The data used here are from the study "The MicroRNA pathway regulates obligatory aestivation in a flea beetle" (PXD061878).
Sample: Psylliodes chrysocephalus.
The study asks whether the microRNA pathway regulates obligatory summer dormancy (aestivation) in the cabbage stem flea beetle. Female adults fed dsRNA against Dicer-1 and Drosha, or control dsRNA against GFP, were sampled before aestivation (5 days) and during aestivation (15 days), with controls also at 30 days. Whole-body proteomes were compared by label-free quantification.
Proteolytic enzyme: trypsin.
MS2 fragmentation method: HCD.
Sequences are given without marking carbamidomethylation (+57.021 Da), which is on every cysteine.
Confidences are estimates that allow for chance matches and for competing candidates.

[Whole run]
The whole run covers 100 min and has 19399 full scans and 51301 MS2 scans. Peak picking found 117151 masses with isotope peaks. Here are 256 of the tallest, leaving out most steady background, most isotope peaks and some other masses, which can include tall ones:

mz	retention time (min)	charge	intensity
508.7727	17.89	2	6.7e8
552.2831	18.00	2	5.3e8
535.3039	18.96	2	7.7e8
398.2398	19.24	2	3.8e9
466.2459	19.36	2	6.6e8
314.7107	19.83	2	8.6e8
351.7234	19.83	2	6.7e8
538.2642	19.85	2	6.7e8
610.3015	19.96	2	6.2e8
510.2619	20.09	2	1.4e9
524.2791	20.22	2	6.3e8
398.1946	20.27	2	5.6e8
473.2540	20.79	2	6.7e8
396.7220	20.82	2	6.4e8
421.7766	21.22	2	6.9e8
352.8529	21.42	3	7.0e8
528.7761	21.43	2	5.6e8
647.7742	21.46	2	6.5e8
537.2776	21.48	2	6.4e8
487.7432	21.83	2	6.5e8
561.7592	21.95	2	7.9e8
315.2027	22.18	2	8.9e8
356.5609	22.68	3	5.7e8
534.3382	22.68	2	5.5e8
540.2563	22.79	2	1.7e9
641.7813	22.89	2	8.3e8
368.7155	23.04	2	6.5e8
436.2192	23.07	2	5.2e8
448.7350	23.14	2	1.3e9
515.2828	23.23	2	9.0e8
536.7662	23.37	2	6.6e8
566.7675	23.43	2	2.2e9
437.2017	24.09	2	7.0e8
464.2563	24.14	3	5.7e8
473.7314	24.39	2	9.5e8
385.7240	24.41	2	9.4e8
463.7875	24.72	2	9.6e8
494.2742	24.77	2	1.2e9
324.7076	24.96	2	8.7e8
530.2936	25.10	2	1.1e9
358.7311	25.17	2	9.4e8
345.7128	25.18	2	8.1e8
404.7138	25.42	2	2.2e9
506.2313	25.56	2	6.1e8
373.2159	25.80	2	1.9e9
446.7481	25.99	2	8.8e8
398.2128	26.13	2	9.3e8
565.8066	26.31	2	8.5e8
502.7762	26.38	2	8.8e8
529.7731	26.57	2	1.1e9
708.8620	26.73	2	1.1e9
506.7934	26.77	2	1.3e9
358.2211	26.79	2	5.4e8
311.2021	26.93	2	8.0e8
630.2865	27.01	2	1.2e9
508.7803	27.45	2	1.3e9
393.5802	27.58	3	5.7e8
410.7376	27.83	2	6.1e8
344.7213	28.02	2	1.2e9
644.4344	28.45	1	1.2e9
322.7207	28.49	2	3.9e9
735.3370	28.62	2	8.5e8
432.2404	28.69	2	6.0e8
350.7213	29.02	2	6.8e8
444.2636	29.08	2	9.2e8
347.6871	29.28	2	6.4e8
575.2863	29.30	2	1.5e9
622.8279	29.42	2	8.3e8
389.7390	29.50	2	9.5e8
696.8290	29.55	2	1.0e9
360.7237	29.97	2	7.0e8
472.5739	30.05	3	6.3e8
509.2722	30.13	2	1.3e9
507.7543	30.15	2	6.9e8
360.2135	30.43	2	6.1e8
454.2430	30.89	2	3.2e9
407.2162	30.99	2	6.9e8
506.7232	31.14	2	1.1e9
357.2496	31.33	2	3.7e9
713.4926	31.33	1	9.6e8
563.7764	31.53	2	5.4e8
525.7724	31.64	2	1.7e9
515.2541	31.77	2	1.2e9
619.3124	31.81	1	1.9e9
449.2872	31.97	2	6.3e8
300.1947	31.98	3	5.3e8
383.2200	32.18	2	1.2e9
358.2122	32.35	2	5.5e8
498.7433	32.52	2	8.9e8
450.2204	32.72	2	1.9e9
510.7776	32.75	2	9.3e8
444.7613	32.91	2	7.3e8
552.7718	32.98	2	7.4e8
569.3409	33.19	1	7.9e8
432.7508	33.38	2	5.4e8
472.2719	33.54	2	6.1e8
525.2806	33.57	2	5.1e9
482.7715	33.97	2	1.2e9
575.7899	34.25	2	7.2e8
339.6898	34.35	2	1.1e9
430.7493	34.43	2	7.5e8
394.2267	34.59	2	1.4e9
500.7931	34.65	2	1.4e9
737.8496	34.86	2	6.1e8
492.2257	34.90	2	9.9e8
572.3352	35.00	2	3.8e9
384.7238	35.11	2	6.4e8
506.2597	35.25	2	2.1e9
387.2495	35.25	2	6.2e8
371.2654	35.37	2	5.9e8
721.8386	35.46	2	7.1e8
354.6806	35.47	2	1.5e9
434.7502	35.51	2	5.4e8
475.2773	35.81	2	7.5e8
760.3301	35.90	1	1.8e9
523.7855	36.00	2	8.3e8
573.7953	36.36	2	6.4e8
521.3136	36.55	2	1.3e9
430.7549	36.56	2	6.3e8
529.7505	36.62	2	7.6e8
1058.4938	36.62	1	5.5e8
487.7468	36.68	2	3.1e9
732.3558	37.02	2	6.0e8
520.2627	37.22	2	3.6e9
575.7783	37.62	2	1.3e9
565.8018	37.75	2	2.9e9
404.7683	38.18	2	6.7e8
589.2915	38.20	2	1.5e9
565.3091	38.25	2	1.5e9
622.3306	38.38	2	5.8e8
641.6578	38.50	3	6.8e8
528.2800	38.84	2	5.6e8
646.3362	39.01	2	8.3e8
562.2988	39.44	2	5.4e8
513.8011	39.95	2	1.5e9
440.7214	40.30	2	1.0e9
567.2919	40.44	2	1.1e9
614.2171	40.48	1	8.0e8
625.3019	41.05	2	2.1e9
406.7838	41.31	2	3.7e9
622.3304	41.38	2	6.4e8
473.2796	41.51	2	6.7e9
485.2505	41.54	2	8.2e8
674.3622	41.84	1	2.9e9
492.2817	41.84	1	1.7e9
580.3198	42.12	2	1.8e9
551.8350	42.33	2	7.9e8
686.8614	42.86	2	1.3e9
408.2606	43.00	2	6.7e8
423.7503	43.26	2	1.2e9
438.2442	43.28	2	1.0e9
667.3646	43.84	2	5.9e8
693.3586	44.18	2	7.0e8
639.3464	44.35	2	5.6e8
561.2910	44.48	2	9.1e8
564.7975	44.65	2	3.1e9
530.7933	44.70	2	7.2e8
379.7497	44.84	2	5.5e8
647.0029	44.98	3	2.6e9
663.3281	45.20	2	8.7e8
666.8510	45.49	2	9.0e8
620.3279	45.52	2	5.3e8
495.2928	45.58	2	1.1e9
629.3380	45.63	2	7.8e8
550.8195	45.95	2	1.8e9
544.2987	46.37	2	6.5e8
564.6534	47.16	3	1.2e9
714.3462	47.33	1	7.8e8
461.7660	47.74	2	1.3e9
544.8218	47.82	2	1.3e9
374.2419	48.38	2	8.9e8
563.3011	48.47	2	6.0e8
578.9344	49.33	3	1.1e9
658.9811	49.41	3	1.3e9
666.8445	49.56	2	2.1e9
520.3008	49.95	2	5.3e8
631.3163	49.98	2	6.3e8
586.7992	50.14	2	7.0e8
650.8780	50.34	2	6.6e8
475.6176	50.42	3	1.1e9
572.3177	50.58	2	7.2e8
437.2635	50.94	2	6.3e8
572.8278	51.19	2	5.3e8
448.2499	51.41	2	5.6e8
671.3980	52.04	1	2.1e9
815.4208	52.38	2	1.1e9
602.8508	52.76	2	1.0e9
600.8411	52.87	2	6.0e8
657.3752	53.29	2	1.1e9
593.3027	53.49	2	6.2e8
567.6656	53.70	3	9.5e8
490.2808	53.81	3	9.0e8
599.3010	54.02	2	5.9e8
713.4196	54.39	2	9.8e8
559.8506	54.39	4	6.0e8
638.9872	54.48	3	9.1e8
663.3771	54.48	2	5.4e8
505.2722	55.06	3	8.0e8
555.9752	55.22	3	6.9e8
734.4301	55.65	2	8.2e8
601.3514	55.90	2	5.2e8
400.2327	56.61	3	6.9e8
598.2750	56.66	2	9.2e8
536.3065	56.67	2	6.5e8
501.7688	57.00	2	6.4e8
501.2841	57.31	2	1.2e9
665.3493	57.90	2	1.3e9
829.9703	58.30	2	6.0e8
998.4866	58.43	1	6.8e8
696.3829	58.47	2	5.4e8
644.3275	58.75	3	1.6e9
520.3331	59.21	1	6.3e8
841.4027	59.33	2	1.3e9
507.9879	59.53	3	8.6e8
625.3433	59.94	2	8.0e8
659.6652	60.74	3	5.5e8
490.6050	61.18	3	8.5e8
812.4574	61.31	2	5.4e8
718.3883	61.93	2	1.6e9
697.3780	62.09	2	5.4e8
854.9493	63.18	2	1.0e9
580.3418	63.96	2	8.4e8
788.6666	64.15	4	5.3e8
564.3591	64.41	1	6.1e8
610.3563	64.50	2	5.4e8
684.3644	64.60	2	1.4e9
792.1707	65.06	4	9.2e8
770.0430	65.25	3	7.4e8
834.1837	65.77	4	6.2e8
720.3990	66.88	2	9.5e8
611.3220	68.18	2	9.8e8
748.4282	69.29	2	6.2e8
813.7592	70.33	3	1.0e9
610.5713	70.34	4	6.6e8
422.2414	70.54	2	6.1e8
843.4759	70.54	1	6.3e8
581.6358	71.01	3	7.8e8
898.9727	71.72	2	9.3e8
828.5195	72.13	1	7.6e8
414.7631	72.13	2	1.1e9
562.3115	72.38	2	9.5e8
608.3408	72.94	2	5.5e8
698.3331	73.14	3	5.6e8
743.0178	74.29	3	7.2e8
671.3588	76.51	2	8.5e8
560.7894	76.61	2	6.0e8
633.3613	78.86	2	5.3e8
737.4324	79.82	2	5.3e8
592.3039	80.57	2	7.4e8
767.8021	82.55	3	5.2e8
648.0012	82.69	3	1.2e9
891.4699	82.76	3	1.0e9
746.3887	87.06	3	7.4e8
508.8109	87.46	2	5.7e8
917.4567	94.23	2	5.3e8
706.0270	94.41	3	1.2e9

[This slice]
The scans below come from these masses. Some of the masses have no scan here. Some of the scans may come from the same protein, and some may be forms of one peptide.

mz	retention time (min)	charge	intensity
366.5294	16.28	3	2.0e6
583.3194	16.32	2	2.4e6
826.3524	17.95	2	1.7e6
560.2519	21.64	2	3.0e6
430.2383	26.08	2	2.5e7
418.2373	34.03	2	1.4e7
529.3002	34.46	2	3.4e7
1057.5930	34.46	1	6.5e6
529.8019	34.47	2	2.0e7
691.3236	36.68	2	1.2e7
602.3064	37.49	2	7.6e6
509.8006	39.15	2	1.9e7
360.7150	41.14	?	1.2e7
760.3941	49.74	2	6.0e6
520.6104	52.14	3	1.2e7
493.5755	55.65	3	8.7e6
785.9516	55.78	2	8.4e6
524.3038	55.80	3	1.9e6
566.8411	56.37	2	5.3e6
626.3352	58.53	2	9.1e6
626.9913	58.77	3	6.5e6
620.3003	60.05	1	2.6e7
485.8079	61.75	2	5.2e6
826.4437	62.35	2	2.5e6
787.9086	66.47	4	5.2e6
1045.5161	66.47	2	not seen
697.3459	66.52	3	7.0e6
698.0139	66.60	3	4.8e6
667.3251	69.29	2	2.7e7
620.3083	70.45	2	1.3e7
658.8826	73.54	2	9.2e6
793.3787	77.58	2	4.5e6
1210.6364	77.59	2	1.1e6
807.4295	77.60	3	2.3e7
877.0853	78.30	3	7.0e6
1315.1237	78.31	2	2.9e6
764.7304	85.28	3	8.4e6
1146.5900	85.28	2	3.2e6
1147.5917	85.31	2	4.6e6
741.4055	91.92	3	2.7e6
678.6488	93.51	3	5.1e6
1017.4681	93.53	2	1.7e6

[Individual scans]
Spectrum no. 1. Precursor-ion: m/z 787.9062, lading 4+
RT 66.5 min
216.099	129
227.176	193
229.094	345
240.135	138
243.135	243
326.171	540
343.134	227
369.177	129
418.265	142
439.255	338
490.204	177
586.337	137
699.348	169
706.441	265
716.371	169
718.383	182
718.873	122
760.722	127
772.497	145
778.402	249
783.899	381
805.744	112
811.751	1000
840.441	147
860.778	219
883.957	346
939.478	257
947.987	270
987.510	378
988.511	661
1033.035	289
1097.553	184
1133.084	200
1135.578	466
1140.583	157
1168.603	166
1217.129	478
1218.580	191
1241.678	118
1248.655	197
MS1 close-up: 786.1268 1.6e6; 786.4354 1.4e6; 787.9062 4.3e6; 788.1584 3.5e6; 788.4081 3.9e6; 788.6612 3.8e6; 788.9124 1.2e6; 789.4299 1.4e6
Labelled peaks:
811.751,y25(3+)
1217.129,y25(2+)
783.899,y16(2+)
883.957,y18(2+)
229.094,int NN
1033.035,y21(2+)
947.987,y19(2+)
939.478,y19-17(2+)
343.134,int NNN
860.778,y26(3+)
1133.084,y23(2+)
227.176,b2
1097.553,y22(2+)
718.383,y15(2+)
490.204,int NNNF
716.371,b6
699.348,b6-17
1168.603,y24(2+)
840.441,y17(2+)
772.497,y8
418.265,y4
240.135,int PAA
216.099,int QS
369.177,int PAAE
1241.678,y13
Candidate peptides:
* LINNNFPAAEGLQSIMGHSMGGHGALISALK | very high

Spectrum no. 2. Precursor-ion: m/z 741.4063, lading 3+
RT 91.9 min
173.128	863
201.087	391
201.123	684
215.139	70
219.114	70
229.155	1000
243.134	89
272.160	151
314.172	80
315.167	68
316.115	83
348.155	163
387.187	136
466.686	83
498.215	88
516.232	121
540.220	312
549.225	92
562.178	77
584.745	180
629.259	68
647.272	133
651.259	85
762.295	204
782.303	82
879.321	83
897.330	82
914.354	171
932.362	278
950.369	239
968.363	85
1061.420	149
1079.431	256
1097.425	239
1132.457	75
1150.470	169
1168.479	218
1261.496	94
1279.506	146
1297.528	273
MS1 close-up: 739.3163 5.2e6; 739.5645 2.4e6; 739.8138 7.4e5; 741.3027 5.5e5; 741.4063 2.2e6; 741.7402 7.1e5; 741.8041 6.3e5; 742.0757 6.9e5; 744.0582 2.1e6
Labelled peaks:
229.155,y2
173.128,a2
201.123,b2
315.167,b3
Candidate peptides:
* LSNLQTQLNQELQDALAIPI | low

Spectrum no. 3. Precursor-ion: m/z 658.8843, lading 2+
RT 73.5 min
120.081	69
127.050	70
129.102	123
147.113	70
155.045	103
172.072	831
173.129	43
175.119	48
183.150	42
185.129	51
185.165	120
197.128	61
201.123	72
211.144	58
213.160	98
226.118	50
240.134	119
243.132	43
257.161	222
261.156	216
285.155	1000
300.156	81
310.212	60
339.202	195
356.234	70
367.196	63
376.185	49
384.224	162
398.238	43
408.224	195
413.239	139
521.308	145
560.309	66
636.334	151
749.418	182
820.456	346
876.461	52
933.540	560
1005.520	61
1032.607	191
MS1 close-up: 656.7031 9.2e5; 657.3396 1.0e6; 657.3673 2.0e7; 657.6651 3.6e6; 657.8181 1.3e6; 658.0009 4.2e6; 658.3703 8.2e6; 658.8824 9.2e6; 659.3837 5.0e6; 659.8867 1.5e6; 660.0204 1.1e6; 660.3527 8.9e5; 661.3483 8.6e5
Labelled peaks:
285.155,b3
172.072,b2
933.540,y8
820.456,y7
257.161,a3
261.156,y2
408.224,y3
1032.607,y9
749.418,y6
384.224,b4
636.334,y5
521.308,y4
413.239,int LAID
129.102,y1-18
185.165,int LV-28
155.045,b2-17
213.160,int LV
300.156,int AID
147.113,y1
120.081,immonium F
367.196,b4-17
185.129,int LA
376.185,int DLF
Candidate peptides:
* GNLVLAIDLFNK | very high

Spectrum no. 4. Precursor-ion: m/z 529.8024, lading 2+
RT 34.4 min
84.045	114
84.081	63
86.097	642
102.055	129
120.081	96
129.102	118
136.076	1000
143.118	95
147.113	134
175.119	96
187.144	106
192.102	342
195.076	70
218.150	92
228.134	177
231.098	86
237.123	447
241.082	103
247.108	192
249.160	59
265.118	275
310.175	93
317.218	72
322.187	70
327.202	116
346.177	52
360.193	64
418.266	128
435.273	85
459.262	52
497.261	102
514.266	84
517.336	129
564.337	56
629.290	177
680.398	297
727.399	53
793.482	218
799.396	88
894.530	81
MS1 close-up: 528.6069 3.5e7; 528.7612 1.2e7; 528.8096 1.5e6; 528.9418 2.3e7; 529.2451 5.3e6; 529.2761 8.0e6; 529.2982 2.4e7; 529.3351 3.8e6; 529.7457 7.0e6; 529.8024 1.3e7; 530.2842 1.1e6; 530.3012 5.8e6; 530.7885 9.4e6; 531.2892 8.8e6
Labelled peaks:
136.076,immonium Y
86.097,immonium L/I
237.123,a2
680.398,y6
265.118,b2
793.482,y7
247.108,b2-18
147.113,y1
517.336,y5
418.266,y4
129.102,y1-18
218.150,y2
894.530,y8
317.218,y3
360.193,b3-18
84.081,immonium K-17
Candidate peptides:
* YTIYVTVAK selected as M+1 | very high

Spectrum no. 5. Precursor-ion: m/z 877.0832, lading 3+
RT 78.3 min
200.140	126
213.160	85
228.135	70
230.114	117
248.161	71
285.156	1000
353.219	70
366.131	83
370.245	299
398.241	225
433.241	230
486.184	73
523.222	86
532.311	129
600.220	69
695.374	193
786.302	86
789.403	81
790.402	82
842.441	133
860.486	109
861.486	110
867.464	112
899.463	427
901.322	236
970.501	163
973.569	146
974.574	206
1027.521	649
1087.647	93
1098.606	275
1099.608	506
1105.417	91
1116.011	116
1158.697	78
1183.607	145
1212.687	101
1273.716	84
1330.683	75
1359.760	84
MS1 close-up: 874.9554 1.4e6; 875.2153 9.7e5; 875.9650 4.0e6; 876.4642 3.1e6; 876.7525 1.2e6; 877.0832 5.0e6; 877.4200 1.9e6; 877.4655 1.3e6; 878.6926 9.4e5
Labelled peaks:
285.156,b3
1027.521,y10
899.463,y8
370.245,a4
433.241,y4
398.241,b4
695.374,y6
970.501,y9
1183.607,y12
842.441,y7
532.311,y5
200.140,int LN-28
1116.011,y21(2+)
1330.683,y13
486.184,int PGDSE
248.161,y2
228.135,int LN
Candidate peptides:
* GLNIPGDSENWDFGVGAGFYVNATK selected as M+1 | very high

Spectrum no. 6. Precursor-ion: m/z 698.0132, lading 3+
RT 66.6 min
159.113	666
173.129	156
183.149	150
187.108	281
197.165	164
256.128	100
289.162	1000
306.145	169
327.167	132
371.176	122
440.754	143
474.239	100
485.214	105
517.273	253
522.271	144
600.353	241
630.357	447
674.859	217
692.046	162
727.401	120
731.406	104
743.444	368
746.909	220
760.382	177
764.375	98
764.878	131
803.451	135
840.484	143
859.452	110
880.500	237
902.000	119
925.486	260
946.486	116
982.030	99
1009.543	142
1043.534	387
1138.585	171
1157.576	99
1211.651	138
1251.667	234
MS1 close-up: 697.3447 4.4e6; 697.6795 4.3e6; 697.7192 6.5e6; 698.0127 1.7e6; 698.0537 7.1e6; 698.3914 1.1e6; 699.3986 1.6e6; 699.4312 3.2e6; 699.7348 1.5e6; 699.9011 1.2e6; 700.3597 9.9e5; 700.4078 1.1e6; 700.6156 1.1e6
Labelled peaks:
159.113,y3(2+)
1043.534,y9
187.108,b2
600.353,y5
760.382,y6
306.145,int SAF
522.271,y9(2+)
327.167,b4-18
764.878,y13(2+) M+1
371.176,int PIC
946.486,y8
859.452,y7
485.214,int PICN
256.128,b3-18
474.239,b5-18
1157.576,y10
764.375,y13(2+)
Candidate peptides:
* SVSAFAPICNPSVCPWGIK selected as M+2 | very high

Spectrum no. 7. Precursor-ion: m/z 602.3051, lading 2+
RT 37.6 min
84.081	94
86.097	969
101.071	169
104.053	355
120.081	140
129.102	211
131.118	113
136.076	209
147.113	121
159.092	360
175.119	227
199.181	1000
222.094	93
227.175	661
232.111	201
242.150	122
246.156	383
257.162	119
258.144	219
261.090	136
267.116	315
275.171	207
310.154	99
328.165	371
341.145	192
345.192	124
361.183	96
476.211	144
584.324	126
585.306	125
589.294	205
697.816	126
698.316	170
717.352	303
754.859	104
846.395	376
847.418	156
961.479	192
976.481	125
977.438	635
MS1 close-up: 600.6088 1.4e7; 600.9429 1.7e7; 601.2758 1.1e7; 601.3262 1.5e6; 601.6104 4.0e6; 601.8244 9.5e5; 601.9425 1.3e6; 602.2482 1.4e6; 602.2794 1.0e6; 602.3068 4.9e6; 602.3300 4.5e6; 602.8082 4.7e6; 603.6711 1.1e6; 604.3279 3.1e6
Labelled peaks:
199.181,a2
86.097,immonium L/I
227.175,b2
977.438,y8
246.156,y2
846.395,y7
104.053,immonium M
717.352,y6
175.119,y1
589.294,y5
101.071,immonium Q
476.211,y4
261.090,int ME
242.150,int QI
361.183,y3
Candidate peptides:
* LLMEQIDDAR | very high

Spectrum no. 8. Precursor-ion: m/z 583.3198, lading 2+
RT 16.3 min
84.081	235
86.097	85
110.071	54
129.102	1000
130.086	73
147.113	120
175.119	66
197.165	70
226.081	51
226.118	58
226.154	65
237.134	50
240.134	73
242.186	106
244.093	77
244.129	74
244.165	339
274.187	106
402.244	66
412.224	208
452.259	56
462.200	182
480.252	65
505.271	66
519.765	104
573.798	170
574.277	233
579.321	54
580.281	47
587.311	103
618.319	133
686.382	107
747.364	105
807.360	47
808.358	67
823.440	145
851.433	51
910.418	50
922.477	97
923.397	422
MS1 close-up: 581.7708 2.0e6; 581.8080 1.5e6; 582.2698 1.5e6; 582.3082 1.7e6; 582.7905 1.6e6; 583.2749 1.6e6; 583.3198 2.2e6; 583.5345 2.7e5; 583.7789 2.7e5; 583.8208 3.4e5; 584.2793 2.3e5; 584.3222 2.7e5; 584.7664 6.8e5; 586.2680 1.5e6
Labelled peaks:
129.102,a2
244.165,y2
84.081,immonium K-17
412.224,y8(2+)
823.440,y8
147.113,y1
686.382,y7
587.311,y6
922.477,b10
244.129,b3
130.086,y1-17
240.134,int AAP
505.271,y10(2+)
480.252,b5
226.154,y2-18
226.118,b3-18
452.259,a5
579.321,b6
110.071,immonium H
851.433,b9
237.134,int VH
Candidate peptides:
* GVSVHVSNAAPK | very high

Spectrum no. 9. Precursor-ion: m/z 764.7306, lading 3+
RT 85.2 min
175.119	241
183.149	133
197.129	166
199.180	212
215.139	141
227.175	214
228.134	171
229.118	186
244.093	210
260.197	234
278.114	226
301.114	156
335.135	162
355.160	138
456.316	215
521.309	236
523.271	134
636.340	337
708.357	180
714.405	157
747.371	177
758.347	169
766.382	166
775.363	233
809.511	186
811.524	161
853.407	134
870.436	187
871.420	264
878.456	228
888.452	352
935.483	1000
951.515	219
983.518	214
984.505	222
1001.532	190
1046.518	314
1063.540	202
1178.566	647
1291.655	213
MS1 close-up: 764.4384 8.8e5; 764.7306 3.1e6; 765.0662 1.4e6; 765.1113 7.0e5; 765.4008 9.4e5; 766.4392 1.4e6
Labelled peaks:
935.483,y8
1178.566,y10
888.452,b8
636.340,y5
1046.518,y9-17
871.420,b8-17
521.309,y4
260.197,y2
775.363,b7
878.456,y7
278.114,b2
984.505,b9-17
983.518,b9-18
227.175,int LL
1291.655,y11
199.180,int LL-28
244.093,int DQ
1063.540,y9
1001.532,b9
870.436,b8-18
229.118,int ID
747.371,y6-18
197.129,int TL-18
335.135,b3
301.114,int DQG
215.139,int TL
523.271,y9-18(2+)
Candidate peptides:
* YNGPTLELLIDQGLEDNFLK | very high

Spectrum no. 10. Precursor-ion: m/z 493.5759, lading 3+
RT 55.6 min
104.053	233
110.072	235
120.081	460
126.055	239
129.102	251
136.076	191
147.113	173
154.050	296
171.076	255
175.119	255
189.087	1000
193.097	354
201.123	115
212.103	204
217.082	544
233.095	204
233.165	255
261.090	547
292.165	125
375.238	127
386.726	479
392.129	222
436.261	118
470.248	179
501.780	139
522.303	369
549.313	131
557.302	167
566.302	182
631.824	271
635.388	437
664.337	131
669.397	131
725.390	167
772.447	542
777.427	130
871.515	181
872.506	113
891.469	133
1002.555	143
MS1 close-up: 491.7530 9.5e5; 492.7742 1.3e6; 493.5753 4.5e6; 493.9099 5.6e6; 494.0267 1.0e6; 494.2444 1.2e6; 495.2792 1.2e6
Labelled peaks:
189.087,a2
261.090,int EM
217.082,b2
772.447,y6
386.726,y6(2+)
120.081,immonium F
635.388,y5
522.303,y4
631.824,y10(2+)
175.119,y1
110.072,immonium H
104.053,immonium M
392.129,int MEM
233.095,int EM-28
566.302,y9(2+)
871.515,y7
557.302,y9-18(2+)
1002.555,y8
501.780,y8(2+)
375.238,y3
436.261,y7(2+)
201.123,int SL
Candidate peptides:
* SEMEMVHLFSLR | very high

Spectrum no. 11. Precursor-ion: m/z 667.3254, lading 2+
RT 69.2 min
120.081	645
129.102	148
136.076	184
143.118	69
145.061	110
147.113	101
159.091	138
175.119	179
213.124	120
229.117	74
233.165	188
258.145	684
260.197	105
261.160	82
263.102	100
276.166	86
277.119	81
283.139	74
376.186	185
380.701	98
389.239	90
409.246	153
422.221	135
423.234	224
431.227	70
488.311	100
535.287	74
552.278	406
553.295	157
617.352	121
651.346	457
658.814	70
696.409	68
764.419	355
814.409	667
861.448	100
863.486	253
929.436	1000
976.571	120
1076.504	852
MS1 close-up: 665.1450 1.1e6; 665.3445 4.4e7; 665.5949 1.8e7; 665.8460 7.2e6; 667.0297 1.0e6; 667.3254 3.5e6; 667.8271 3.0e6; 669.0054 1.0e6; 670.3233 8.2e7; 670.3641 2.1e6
Labelled peaks:
929.436,y7
1076.504,y8
258.145,b3
814.409,y6
120.081,immonium F
651.346,y5
552.278,y4
423.234,y3
233.165,int LF-28
376.186,int LFD
136.076,immonium Y
175.119,y1
145.061,b2
263.102,int FD
276.166,y2
261.160,int LF
277.119,int EF
229.117,int VE
658.814,prec-17(2+)
Candidate peptides:
* SGLFDYVEFTR | very high
Probably co-isolated: GSPPTIPANSTLVFEVELK [z=3] - y1 147.113, y2 260.197, y3 389.239, y4 488.311, b6 553.295, y5 617.352, y6 764.419, y7 863.486, y8 976.571

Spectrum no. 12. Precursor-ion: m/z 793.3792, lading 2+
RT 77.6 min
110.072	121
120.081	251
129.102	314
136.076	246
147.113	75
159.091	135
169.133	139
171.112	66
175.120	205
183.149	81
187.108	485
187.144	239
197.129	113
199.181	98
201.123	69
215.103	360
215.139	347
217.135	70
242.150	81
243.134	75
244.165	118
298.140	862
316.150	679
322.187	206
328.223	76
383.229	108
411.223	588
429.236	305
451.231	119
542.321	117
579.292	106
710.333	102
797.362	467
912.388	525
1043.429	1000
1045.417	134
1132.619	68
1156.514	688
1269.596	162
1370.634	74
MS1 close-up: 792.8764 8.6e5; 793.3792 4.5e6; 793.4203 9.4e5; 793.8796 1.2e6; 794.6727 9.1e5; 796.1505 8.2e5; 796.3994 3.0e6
Labelled peaks:
1043.429,y8
298.140,b3-18
1156.514,y9
316.150,b3
411.223,b4-18
912.388,y7
187.108,a2
797.362,y6
215.103,b2
215.139,int TL
429.236,b4
120.081,immonium F
187.144,int TL-28
322.187,y2
175.120,y1
1269.596,y10
451.231,y3
542.321,b5
197.129,int TL-18
579.292,y4
710.333,y5
328.223,int TLL
1370.634,y11
201.123,int VT
Candidate peptides:
* DVTLLMDSMQEFR selected as M+1 | very high

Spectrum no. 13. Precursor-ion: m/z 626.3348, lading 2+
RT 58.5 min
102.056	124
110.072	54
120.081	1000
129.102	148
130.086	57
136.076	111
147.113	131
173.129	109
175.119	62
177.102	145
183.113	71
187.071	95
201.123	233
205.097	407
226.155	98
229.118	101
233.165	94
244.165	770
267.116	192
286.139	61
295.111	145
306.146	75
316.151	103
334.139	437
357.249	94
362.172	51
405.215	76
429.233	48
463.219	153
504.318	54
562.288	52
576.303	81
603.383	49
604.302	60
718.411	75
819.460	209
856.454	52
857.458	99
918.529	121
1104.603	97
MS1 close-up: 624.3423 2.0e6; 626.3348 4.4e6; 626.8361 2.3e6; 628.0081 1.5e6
Labelled peaks:
120.081,immonium F
244.165,y2
334.139,b3
205.097,b2
201.123,int VT
819.460,y7
463.219,int TDVF
129.102,y1-18
177.102,a2
147.113,y1
102.056,immonium E
918.529,y8
173.129,int VT-28
316.151,int VTD
229.118,int EV
226.155,y2-18
1104.603,y10
187.071,int GE
357.249,y3
306.146,a3
718.411,y6
183.113,int VT-18
286.139,int GEV
130.086,y1-17
504.318,y4
362.172,int DVF
603.383,y5
Candidate peptides:
* FGEVTDVFIPK | very high

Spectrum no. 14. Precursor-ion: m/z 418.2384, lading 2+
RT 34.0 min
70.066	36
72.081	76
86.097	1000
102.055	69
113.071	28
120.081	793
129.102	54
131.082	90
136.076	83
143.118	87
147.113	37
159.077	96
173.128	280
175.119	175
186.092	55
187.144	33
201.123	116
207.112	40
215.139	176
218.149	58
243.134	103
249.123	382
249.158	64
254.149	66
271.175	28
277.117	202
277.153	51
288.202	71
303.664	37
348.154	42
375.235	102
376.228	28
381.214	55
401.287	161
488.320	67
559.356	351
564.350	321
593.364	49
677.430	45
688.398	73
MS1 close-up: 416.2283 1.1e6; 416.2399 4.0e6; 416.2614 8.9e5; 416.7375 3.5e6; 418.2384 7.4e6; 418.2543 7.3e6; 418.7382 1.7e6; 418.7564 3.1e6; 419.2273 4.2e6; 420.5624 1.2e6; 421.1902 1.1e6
Labelled peaks:
86.097,immonium L/I
120.081,immonium F
249.123,a2
559.356,y5
173.128,int LS-28
277.117,b2
175.119,y1
201.123,int LS
375.235,y3
688.398,y6
288.202,y2
102.055,immonium E
488.320,y4
348.154,b3
271.175,y2-17
Candidate peptides:
* FEALSLR | very high

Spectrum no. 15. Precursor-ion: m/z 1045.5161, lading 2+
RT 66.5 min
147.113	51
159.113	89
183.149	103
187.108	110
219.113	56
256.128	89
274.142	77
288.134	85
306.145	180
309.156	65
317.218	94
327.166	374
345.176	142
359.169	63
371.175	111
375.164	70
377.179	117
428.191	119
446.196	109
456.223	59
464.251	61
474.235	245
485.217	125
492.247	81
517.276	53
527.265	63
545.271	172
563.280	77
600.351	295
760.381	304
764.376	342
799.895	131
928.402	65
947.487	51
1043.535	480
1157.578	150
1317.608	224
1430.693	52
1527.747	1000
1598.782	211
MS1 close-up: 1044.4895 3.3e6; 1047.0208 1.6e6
Labelled peaks:
1527.747,y13
1043.535,y9
327.166,b4-18
764.376,y13(2+)
760.381,y6
600.351,y5
474.235,b5-18
1317.608,y11
1598.782,y14
306.145,int SAF
545.271,b6-18
1157.578,y10
345.176,b4
799.895,y14(2+)
485.217,int PICN
377.179,int SAFA
371.175,int PIC
187.108,b2
317.218,y3
159.113,a2
256.128,b3-18
288.134,int SAF-18
492.247,b5
563.280,b6
274.142,b3
464.251,a5
219.113,int AF
1430.693,y12
147.113,y1
Candidate peptides:
* SVSAFAPICNPSVCPWGIK | very high

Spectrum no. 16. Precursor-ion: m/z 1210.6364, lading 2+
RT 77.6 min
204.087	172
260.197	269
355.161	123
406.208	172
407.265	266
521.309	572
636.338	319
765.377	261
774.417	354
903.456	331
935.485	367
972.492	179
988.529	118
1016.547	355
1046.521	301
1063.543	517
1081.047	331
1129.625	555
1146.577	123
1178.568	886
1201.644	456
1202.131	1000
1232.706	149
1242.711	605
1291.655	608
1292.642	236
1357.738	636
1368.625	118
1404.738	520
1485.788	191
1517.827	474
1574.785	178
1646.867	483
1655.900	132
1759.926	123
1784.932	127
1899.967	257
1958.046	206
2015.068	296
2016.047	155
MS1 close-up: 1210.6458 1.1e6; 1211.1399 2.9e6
Compared with scan 9, this peptide measures about 128.09 Da heavier. Recurring here: that scan's y2, y4, y5, y8, y9, y10 and y11. Moved by the same mass: that scan's b2 to 406.208 (b3 here), b7 to 903.456 (b8 here), b8 to 1016.547 (b9 here), b9 to 1129.625 (b10 here).
Labelled peaks:
1202.131,prec-17(2+)
1178.568,y10
1357.738,b12
1291.655,y11
1242.711,b11
521.309,y4
1129.625,b10
1404.738,y12
1063.543,y9
1646.867,y14
1517.827,y13
1201.644,prec-18(2+)
935.485,y8
1016.547,b9
774.417,b7
1081.047,b19(2+)
903.456,b8
636.338,y5
1046.521,y9-17
2015.068,y18
260.197,y2
407.265,y3
765.377,y6
1899.967,b17
1958.046,y17
1485.788,b13
406.208,b3
1655.900,b15
1784.932,b16
Candidate peptides:
* KYNGPTLELLIDQGLEDNFLK | very high

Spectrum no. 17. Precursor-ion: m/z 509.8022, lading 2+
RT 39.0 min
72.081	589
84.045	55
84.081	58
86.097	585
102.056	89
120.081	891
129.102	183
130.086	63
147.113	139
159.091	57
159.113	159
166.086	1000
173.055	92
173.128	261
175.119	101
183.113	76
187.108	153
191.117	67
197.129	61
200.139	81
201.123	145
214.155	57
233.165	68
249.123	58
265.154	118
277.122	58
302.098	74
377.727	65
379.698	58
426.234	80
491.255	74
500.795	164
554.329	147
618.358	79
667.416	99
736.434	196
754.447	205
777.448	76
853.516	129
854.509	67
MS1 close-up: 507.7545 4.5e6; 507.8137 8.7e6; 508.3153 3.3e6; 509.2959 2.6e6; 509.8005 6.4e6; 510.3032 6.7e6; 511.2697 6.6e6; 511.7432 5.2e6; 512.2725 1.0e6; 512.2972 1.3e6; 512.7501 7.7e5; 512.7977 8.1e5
Labelled peaks:
166.086,y1
120.081,immonium F
72.081,immonium V
86.097,immonium L/I
173.128,int IS-28
754.447,b7
736.434,b7-18
500.795,prec-18(2+)
159.113,int SV-28
187.108,int SV
554.329,b5
201.123,int IS
853.516,b8
265.154,y2
667.416,b6
426.234,int PTQV
183.113,int IS-18
377.727,b7(2+)
84.081,immonium K-17
84.045,immonium Q-17
Candidate peptides:
* KPTQVISVF | very high

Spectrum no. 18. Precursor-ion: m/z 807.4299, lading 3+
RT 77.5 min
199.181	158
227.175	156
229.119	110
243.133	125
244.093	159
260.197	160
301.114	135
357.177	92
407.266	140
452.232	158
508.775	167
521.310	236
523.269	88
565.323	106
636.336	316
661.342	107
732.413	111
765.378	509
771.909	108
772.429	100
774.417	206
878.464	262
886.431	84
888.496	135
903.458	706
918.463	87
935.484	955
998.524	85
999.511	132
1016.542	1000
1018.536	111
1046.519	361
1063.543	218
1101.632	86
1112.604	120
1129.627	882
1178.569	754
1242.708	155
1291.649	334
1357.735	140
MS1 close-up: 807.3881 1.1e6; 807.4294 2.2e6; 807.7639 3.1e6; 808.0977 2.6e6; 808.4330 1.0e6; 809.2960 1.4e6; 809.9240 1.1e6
The same neutral mass as scan 16, at another charge and at about the same time. Recurring here: scan 16's y3, y4, y5, y6, y8, y9, y10 and y11.
Labelled peaks:
1016.542,b9
935.484,y8
1129.627,b10
1178.569,y10
903.458,b8
765.378,y6
1046.519,y9-17
1291.649,y11
636.336,y5
878.464,y7
521.310,y4
1063.543,y9
774.417,b7
508.775,b9(2+)
260.197,y2
244.093,int DQ
199.181,int LL-28
452.232,b8(2+)
227.175,int LL
1242.708,b11
1357.735,b12
407.266,y3
301.114,int DQG
999.511,b9-17
243.133,int LE
1112.604,b10-17
229.119,int ID
771.909,b14(2+)
565.323,b10(2+)
357.177,int IDQ
523.269,y9-18(2+)
918.463,y8-17
1101.632,a10
998.524,b9-18
886.431,b8-17
Candidate peptides:
* KYNGPTLELLIDQGLEDNFLK | very high

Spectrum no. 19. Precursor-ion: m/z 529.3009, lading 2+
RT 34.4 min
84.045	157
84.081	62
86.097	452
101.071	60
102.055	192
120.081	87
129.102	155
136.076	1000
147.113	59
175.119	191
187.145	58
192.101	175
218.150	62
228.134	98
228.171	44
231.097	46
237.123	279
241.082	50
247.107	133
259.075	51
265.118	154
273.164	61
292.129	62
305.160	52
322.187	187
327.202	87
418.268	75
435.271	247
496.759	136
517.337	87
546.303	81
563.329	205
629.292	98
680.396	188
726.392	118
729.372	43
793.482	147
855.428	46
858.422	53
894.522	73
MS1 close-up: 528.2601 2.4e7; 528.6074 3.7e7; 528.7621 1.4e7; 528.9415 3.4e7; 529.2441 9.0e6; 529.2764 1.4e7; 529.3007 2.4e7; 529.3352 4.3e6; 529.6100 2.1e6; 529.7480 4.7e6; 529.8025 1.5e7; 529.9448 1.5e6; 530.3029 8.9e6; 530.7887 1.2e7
Labelled peaks:
136.076,immonium Y
86.097,immonium L/I
237.123,a2
680.396,y6
129.102,y1-18
265.118,b2
793.482,y7
247.107,b2-18
517.337,y5
418.268,y4
894.522,y8
218.150,y2
84.081,immonium K-17
147.113,y1
Candidate peptides:
* YTIYVTVAK | very high
Probably co-isolated: VKVEDSAEYQIFR [z=3] - y1 175.119, b2 228.171, y2 322.187, y3 435.271, y4 563.329, y5 726.392, b8 858.422

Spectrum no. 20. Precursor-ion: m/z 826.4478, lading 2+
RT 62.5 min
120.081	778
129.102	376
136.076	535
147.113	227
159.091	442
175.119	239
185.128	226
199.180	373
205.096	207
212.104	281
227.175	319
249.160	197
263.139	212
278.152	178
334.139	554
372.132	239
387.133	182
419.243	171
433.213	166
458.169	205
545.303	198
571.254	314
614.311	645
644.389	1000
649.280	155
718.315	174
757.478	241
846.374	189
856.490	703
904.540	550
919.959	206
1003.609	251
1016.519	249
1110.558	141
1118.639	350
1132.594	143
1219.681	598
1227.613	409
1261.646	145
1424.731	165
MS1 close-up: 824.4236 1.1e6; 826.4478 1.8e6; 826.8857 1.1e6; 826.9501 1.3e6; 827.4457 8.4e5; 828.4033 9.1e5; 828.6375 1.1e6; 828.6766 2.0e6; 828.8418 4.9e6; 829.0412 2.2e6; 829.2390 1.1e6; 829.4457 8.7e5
Against scan 13, the neutral mass is about 400.23 Da heavier. The peaks in common include that scan's b2 and b3. Moved by the same mass: scan 13's y2 to 644.389 (y5 here), y3 to 757.478 (y6 here), y4 to 904.540 (y7 here), y5 to 1003.609 (y8 here), y6 to 1118.639 (y9 here).
Labelled peaks:
644.389,y5
120.081,immonium F
1219.681,y10
334.139,b3
904.540,y7
1118.639,y9
1003.609,y8
757.478,y6
175.119,y1
205.096,b2
419.243,y3
433.213,b4
649.280,b6
Candidate peptides:
* FGEVTDVFIPKPFR | very high

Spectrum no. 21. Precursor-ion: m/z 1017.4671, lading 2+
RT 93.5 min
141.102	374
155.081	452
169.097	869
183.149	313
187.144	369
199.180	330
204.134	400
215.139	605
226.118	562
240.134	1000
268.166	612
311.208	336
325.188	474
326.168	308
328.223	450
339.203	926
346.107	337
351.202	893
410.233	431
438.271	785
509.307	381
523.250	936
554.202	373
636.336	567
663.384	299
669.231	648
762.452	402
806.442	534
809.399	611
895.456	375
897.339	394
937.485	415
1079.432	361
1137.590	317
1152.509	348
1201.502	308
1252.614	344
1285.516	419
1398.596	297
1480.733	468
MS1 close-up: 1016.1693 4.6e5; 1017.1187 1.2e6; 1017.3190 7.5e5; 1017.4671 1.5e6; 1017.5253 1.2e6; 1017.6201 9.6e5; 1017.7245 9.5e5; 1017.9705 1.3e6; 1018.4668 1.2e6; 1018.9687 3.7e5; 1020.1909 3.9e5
Labelled peaks:
523.250,y5
351.202,y3
669.231,b6
809.399,y15(2+)
636.336,y6
806.442,y8
1480.733,y14
1285.516,b12
937.485,y9
204.134,y2
897.339,b8
554.202,b5
1079.432,b10-18
1252.614,y12
346.107,b3
1137.590,y11
1398.596,b13
Candidate peptides:
* (+42.01)-MDGAHDLDSLMGLLGDFGK | very high

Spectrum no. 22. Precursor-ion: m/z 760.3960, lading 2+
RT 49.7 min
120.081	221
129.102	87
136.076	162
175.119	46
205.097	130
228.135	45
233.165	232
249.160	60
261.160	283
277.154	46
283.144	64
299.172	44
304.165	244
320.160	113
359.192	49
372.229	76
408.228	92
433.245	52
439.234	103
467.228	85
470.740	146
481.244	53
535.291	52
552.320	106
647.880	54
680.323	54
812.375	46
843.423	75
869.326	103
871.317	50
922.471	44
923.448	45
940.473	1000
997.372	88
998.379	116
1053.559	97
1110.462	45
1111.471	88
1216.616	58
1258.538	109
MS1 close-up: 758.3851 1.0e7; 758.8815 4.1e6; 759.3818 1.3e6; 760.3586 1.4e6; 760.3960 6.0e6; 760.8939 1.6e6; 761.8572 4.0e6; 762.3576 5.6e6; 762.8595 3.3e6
Labelled peaks:
940.473,y8
304.165,b3
120.081,immonium F
136.076,immonium Y
470.740,y8(2+)
205.097,b2
320.160,int GVY
439.234,a4
1053.559,y9
129.102,y1-18
467.228,b4
843.423,y7
249.160,int YL-28
1216.616,y10
680.323,int PPQVEE
433.245,int GVYL
277.154,int YL
228.135,int QV
923.448,y8-17
922.471,y8-18
Candidate peptides:
* FGVYLPPQVEENK | very high

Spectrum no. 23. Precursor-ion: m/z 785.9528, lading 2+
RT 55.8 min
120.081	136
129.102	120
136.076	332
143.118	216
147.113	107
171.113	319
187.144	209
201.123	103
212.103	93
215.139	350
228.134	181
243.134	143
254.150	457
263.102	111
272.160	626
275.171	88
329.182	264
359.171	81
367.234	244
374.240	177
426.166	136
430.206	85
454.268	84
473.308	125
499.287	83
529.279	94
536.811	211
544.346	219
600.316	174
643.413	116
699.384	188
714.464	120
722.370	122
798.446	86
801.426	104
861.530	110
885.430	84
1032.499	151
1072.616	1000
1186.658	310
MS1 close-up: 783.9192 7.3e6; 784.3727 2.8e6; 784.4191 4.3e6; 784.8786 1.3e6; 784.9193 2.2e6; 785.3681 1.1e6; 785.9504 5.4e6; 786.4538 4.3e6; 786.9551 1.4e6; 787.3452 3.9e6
Labelled peaks:
1072.616,y10
272.160,b3
254.150,b3-18
215.139,int TL
171.113,b2
1186.658,y11
329.182,int TLN
367.234,b4-18
544.346,y5
143.118,a2
536.811,y10(2+)
187.144,int TL-28
228.134,int LN
374.240,y3
600.316,int PNFAVA
120.081,immonium F
473.308,y4
129.102,y1-18
643.413,y6
147.113,y1
201.123,int VT
529.279,int PNFAV
212.103,int NP
275.171,y2
430.206,int PNFA
499.287,b5
359.171,int PNF
Candidate peptides:
* AVTLNPNFAVAVVQK | very high

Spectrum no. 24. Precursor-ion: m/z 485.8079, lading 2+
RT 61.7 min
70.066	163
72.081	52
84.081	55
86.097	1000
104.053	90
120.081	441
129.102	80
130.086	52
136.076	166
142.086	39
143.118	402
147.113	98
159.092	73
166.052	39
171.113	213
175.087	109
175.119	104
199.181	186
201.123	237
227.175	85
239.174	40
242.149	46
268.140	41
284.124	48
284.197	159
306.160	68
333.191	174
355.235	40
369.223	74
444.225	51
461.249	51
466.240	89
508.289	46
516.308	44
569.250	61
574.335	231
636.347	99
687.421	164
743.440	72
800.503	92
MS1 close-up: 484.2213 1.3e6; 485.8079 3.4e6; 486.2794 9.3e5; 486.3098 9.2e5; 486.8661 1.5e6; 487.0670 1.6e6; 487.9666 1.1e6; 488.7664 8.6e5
Labelled peaks:
86.097,immonium L/I
143.118,a2
574.335,y4
171.113,b2
199.181,int LL-28
333.191,y2
687.421,y5
284.197,b3
147.113,y1
800.503,y6
227.175,int LL
129.102,y1-18
159.092,immonium W
84.081,immonium K-17
130.086,y1-17
461.249,y3
444.225,y3-17
242.149,int LQ
355.235,int ILQ
Candidate peptides:
* GLLILQWK | very high

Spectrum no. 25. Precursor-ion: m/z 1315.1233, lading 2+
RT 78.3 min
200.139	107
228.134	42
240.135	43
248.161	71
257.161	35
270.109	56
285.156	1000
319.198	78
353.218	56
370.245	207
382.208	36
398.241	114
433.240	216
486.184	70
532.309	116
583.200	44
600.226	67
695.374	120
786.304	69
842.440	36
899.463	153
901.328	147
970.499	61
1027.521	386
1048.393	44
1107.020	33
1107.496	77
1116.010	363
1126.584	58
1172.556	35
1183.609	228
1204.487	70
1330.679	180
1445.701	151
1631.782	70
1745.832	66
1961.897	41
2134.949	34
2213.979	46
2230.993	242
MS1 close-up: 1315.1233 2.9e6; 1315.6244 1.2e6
Labelled peaks:
285.156,b3
1027.521,y10
1116.010,y21(2+)
2230.993,y21
1183.609,y12
433.240,y4
370.245,a4
1330.679,y13
899.463,y8
1445.701,y14
695.374,y6
532.309,y5
398.241,b4
200.139,int LN-28
319.198,y3
1107.496,y21-17(2+)
248.161,y2
1631.782,y15
486.184,int PGDSE
600.226,int PGDSEN
1745.832,y16
970.499,y9
1126.584,y11
270.109,int PGD
2213.979,y21-17
228.134,int LN
1961.897,y18
382.208,int NIPG
842.440,y7
1172.556,y22(2+)
257.161,a3
Candidate peptides:
* GLNIPGDSENWDFGVGAGFYVNATK selected as M+1 | very high

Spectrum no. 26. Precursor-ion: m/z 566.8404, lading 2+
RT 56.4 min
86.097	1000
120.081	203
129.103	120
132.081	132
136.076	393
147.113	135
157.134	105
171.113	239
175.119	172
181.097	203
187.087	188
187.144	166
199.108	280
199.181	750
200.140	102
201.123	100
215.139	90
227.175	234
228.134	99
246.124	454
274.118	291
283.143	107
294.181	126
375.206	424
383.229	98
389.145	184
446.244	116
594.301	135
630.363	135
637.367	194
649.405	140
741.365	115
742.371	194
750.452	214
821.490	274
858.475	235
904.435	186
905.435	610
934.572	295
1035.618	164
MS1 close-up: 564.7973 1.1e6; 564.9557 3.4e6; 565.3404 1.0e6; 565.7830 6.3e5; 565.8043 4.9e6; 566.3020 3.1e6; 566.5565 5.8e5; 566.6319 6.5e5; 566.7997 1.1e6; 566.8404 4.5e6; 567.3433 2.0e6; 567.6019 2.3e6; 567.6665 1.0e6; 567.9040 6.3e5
Labelled peaks: none made
Candidate peptides: unassigned

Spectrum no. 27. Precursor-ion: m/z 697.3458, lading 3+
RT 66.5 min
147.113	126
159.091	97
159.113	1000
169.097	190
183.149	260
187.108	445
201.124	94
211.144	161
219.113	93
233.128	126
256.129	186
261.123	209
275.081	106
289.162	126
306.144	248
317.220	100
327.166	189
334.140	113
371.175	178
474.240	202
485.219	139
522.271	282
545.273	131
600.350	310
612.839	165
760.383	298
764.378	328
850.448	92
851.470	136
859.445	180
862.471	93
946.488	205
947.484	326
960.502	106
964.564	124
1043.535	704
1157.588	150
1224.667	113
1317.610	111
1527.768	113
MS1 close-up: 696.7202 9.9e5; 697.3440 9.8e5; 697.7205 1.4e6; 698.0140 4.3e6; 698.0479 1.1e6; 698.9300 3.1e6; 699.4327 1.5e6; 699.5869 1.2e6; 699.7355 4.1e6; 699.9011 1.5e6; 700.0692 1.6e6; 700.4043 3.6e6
Same neutral mass as scan 15, in a different charge state and at about the same time. The peaks in common include that scan's y3, y5, y6, y9, y10, y11, y13 and y13(2+).
Labelled peaks:
159.113,y3(2+)
1043.535,y9
187.108,b2
764.378,y13(2+)
600.350,y5
760.383,y6
522.271,y9(2+)
183.149,int PI-28
306.144,int SAF
946.488,y8
474.240,b5-18
169.097,b2-18
327.166,b4-18
256.129,b3-18
859.445,y7
371.175,int PIC
211.144,int PI
1157.588,y10
485.219,int PICN
545.273,b6-18
147.113,y1
1527.768,y13
1317.610,y11
275.081,int CN
317.220,y3
159.091,immonium W
219.113,int AF
Candidate peptides:
* SVSAFAPICNPSVCPWGIK | very high

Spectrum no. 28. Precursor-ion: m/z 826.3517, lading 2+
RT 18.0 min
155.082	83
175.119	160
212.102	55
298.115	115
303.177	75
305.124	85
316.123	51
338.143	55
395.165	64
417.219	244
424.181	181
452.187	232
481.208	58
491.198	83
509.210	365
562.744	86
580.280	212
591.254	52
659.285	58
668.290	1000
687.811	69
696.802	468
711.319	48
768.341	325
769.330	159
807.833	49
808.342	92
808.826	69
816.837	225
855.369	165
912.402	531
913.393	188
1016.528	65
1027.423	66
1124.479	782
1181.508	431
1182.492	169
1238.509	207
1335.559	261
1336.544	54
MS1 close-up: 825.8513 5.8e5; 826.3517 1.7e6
Labelled peaks:
668.290,y13(2+)
1124.479,y10
912.402,y8
696.802,y14(2+)
1181.508,y11
509.210,b8-18
768.341,y6
1335.559,y13
417.219,y3
452.187,b7-18
816.837,prec-18(2+)
580.280,y4
1238.509,y12
424.181,int PGGPD
855.369,y7
175.119,y1
298.115,b5-18
562.744,y10(2+)
155.082,int GP
303.177,y2
1027.423,y9
395.165,b6-18
659.285,y13-18(2+)
212.102,int GPG
591.254,y11(2+)
316.123,b5
711.319,y5
Candidate peptides:
* GGGSGPGGPDGSGMYNQR selected as M+1 | very high

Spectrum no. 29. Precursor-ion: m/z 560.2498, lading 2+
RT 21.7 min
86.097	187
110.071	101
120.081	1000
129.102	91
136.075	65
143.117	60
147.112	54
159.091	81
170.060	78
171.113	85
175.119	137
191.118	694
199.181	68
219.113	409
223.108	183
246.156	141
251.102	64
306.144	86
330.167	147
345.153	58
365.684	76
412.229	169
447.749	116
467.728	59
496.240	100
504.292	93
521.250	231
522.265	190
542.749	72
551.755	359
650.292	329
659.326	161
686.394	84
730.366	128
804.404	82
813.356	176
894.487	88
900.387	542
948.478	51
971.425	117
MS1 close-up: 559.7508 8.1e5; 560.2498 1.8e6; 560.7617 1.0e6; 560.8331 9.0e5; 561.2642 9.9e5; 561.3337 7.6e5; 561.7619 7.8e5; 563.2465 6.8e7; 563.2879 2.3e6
Labelled peaks:
120.081,immonium F
191.118,a2
900.387,y7
219.113,b2
650.292,y5
521.250,y4
223.108,int SY-28
175.119,y1
971.425,y8
306.144,b3
136.075,immonium Y
251.102,int SY
Candidate peptides:
* FASYESQMR selected as M+1 | very high

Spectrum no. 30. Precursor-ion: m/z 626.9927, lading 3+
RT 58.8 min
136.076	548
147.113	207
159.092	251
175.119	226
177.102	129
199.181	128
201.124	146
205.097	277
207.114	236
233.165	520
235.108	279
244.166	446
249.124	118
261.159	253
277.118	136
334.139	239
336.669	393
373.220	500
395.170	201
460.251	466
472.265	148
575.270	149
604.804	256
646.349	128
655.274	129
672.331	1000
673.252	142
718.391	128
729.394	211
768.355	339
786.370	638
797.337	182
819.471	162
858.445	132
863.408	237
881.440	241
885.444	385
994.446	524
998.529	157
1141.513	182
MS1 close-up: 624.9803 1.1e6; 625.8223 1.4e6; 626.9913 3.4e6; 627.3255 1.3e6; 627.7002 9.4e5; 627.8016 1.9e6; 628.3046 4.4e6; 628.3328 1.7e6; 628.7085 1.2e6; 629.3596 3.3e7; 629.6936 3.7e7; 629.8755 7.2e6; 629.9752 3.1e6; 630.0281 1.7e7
Labelled peaks:
672.331,y6
786.370,y7
136.076,immonium Y
460.251,y4
336.669,y6(2+)
885.444,y8
768.355,b7
235.108,b2
881.440,b8
207.114,a2
175.119,y1
998.529,y9
858.445,y16(2+)
655.274,b6
Candidate peptides:
* YAAEYGIIIVNPDTSPR | very high

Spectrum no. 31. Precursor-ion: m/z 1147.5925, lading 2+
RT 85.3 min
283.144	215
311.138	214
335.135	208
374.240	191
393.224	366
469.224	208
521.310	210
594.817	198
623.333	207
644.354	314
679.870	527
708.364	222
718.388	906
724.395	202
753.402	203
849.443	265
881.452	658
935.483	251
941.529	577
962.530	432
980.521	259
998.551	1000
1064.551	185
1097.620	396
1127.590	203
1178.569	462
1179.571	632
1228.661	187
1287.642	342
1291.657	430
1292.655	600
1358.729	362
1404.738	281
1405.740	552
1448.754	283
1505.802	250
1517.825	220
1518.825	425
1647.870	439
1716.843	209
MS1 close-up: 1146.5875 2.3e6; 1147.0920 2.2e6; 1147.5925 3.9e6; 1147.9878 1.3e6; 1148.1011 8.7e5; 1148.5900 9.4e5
Labelled peaks:
1179.571,y10 M+1
1292.655,y11 M+1
1405.740,y12 M+1
1178.569,y10
1291.657,y11
1518.825,y13 M+1
1404.738,y12
935.483,y8
1517.825,y13
521.310,y4
335.135,b3
Candidate peptides:
* YNGPTLELLIDQGLEDNFLK selected as M+2 | high

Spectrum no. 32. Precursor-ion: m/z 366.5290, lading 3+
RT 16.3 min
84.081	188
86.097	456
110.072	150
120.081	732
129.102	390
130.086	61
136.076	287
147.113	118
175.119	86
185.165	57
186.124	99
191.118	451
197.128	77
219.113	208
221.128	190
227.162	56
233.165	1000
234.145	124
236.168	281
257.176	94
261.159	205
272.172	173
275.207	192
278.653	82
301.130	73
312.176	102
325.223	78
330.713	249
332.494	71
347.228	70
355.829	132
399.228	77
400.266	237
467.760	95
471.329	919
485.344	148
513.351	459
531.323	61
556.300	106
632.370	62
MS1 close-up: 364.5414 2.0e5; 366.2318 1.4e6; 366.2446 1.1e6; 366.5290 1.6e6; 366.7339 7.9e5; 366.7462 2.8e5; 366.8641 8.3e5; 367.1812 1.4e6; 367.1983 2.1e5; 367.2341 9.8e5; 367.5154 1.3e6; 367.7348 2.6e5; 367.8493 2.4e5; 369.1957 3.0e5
Labelled peaks:
86.097,immonium L/I
129.102,y1-18
136.076,immonium Y
84.081,immonium K-17
110.072,immonium H
234.145,y2
147.113,y1
312.176,y8(3+)
467.760,y8(2+)
399.228,y7(2+)
301.130,b2
347.228,y3
130.086,y1-17
Candidate peptides:
* YHAEHLLSK | very high

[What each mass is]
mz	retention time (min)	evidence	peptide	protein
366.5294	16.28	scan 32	YHAEHLLSK	S-formylglutathione hydrolase (A0A9P0D085)
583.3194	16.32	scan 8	GVSVHVSNAAPK	TAR DNA-binding protein 43 (A0A9P0G9W1)
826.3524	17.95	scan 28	GGGSGPGGPDGSGMYNQR selected as M+1	TAR DNA-binding protein 43 (A0A9P0G9W1)
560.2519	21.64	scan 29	FASYESQMR selected as M+1	TAR DNA-binding protein 43 (A0A9P0G9W1)
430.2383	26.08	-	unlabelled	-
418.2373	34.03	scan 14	FEALSLR	Mitochondrial import receptor subunit TOM70 (A0A9P0G6I2)
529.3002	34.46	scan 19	YTIYVTVAK	Reelin domain-containing protein (A0A9P0CVI8)
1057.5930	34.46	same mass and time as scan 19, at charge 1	YTIYVTVAK	Reelin domain-containing protein (A0A9P0CVI8)
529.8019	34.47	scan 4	YTIYVTVAK selected as M+1	Reelin domain-containing protein (A0A9P0CVI8)
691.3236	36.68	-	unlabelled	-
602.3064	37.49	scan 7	LLMEQIDDAR	Mitochondrial import receptor subunit TOM70 (A0A9P0G6I2)
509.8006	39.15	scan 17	KPTQVISVF	Reelin domain-containing protein (A0A9P0CVI8)
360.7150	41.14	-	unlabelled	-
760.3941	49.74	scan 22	FGVYLPPQVEENK	S-formylglutathione hydrolase (A0A9P0D085)
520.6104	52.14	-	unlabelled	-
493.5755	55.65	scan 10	SEMEMVHLFSLR	Mitochondrial import receptor subunit TOM70 (A0A9P0G6I2)
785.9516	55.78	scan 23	AVTLNPNFAVAVVQK	Mitochondrial import receptor subunit TOM70 (A0A9P0G6I2)
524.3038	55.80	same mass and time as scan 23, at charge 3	AVTLNPNFAVAVVQK	Mitochondrial import receptor subunit TOM70 (A0A9P0G6I2)
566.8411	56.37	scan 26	unlabelled	-
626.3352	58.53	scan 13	FGEVTDVFIPK	TAR DNA-binding protein 43 (A0A9P0G9W1)
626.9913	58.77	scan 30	YAAEYGIIIVNPDTSPR	S-formylglutathione hydrolase (A0A9P0D085)
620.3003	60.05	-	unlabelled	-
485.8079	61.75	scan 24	GLLILQWK	Mitochondrial import receptor subunit TOM70 (A0A9P0G6I2)
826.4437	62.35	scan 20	FGEVTDVFIPKPFR	TAR DNA-binding protein 43 (A0A9P0G9W1)
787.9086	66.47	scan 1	LINNNFPAAEGLQSIMGHSMGGHGALISALK	S-formylglutathione hydrolase (A0A9P0D085)
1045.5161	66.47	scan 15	SVSAFAPICNPSVCPWGIK	S-formylglutathione hydrolase (A0A9P0D085)
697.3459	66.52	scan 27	SVSAFAPICNPSVCPWGIK	S-formylglutathione hydrolase (A0A9P0D085)
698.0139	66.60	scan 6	SVSAFAPICNPSVCPWGIK selected as M+2	S-formylglutathione hydrolase (A0A9P0D085)
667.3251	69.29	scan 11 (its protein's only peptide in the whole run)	SGLFDYVEFTR	EF-hand domain-containing protein (A0A9P0CJL1) (rests on one peptide)
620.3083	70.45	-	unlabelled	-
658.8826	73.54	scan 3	GNLVLAIDLFNK	Mitochondrial import receptor subunit TOM70 (A0A9P0G6I2)
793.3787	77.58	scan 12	DVTLLMDSMQEFR selected as M+1	Mitochondrial import receptor subunit TOM70 (A0A9P0G6I2)
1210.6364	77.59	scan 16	KYNGPTLELLIDQGLEDNFLK	S-formylglutathione hydrolase (A0A9P0D085)
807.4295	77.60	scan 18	KYNGPTLELLIDQGLEDNFLK	S-formylglutathione hydrolase (A0A9P0D085)
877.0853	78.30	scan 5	GLNIPGDSENWDFGVGAGFYVNATK selected as M+1	S-formylglutathione hydrolase (A0A9P0D085)
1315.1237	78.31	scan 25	GLNIPGDSENWDFGVGAGFYVNATK selected as M+1	S-formylglutathione hydrolase (A0A9P0D085)
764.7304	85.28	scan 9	YNGPTLELLIDQGLEDNFLK	S-formylglutathione hydrolase (A0A9P0D085)
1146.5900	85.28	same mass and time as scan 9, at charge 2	YNGPTLELLIDQGLEDNFLK	S-formylglutathione hydrolase (A0A9P0D085)
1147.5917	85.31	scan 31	YNGPTLELLIDQGLEDNFLK selected as M+2	S-formylglutathione hydrolase (A0A9P0D085)
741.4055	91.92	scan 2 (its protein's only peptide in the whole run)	LSNLQTQLNQELQDALAIPI (uncertain)	DNA-directed RNA polymerase II subunit RPB3 (A0A9P0G1Z0), if the peptide is right (rests on one peptide)
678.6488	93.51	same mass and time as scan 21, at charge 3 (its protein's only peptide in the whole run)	(+42.01)-MDGAHDLDSLMGLLGDFGK	Major facilitator superfamily (MFS) profile domain-containing protein (A0A9P0D9E9) (rests on one peptide)
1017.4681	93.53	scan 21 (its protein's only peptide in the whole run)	(+42.01)-MDGAHDLDSLMGLLGDFGK	Major facilitator superfamily (MFS) profile domain-containing protein (A0A9P0D9E9) (rests on one peptide)

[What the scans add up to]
- Scans 1, 5, 6, 9, 15, 16, 18, 22, 25, 27, 30, 31 and 32: 8 peptides of S-formylglutathione hydrolase (PSYICH_LOCUS8679, A0A9P0D085). These scans cover residues 32-44, 71-112, 132-162, 169-187, 212-232 and 277-285 of its 287 residues.
- Scans 3, 7, 10, 12, 14, 23 and 24: 7 peptides of Mitochondrial import receptor subunit TOM70 (PSYICH_LOCUS605, A0A9P0G6I2). These scans cover residues 262-268, 345-354, 360-374, 387-399, 450-457, 492-503 and 510-521 of its 545 residues.
- Scans 4, 17 and 19: 2 peptides of Reelin domain-containing protein (PSYICH_LOCUS8487, A0A9P0CVI8). These scans cover residues 132-140 and 149-157 of its 157 residues.
- Scans 8, 13, 20, 28 and 29: 5 peptides of TAR DNA-binding protein 43 (PSYICH_LOCUS3023, A0A9P0G9W1). These scans cover residues 156-164, 217-230, 255-266 and 287-304 of its 455 residues.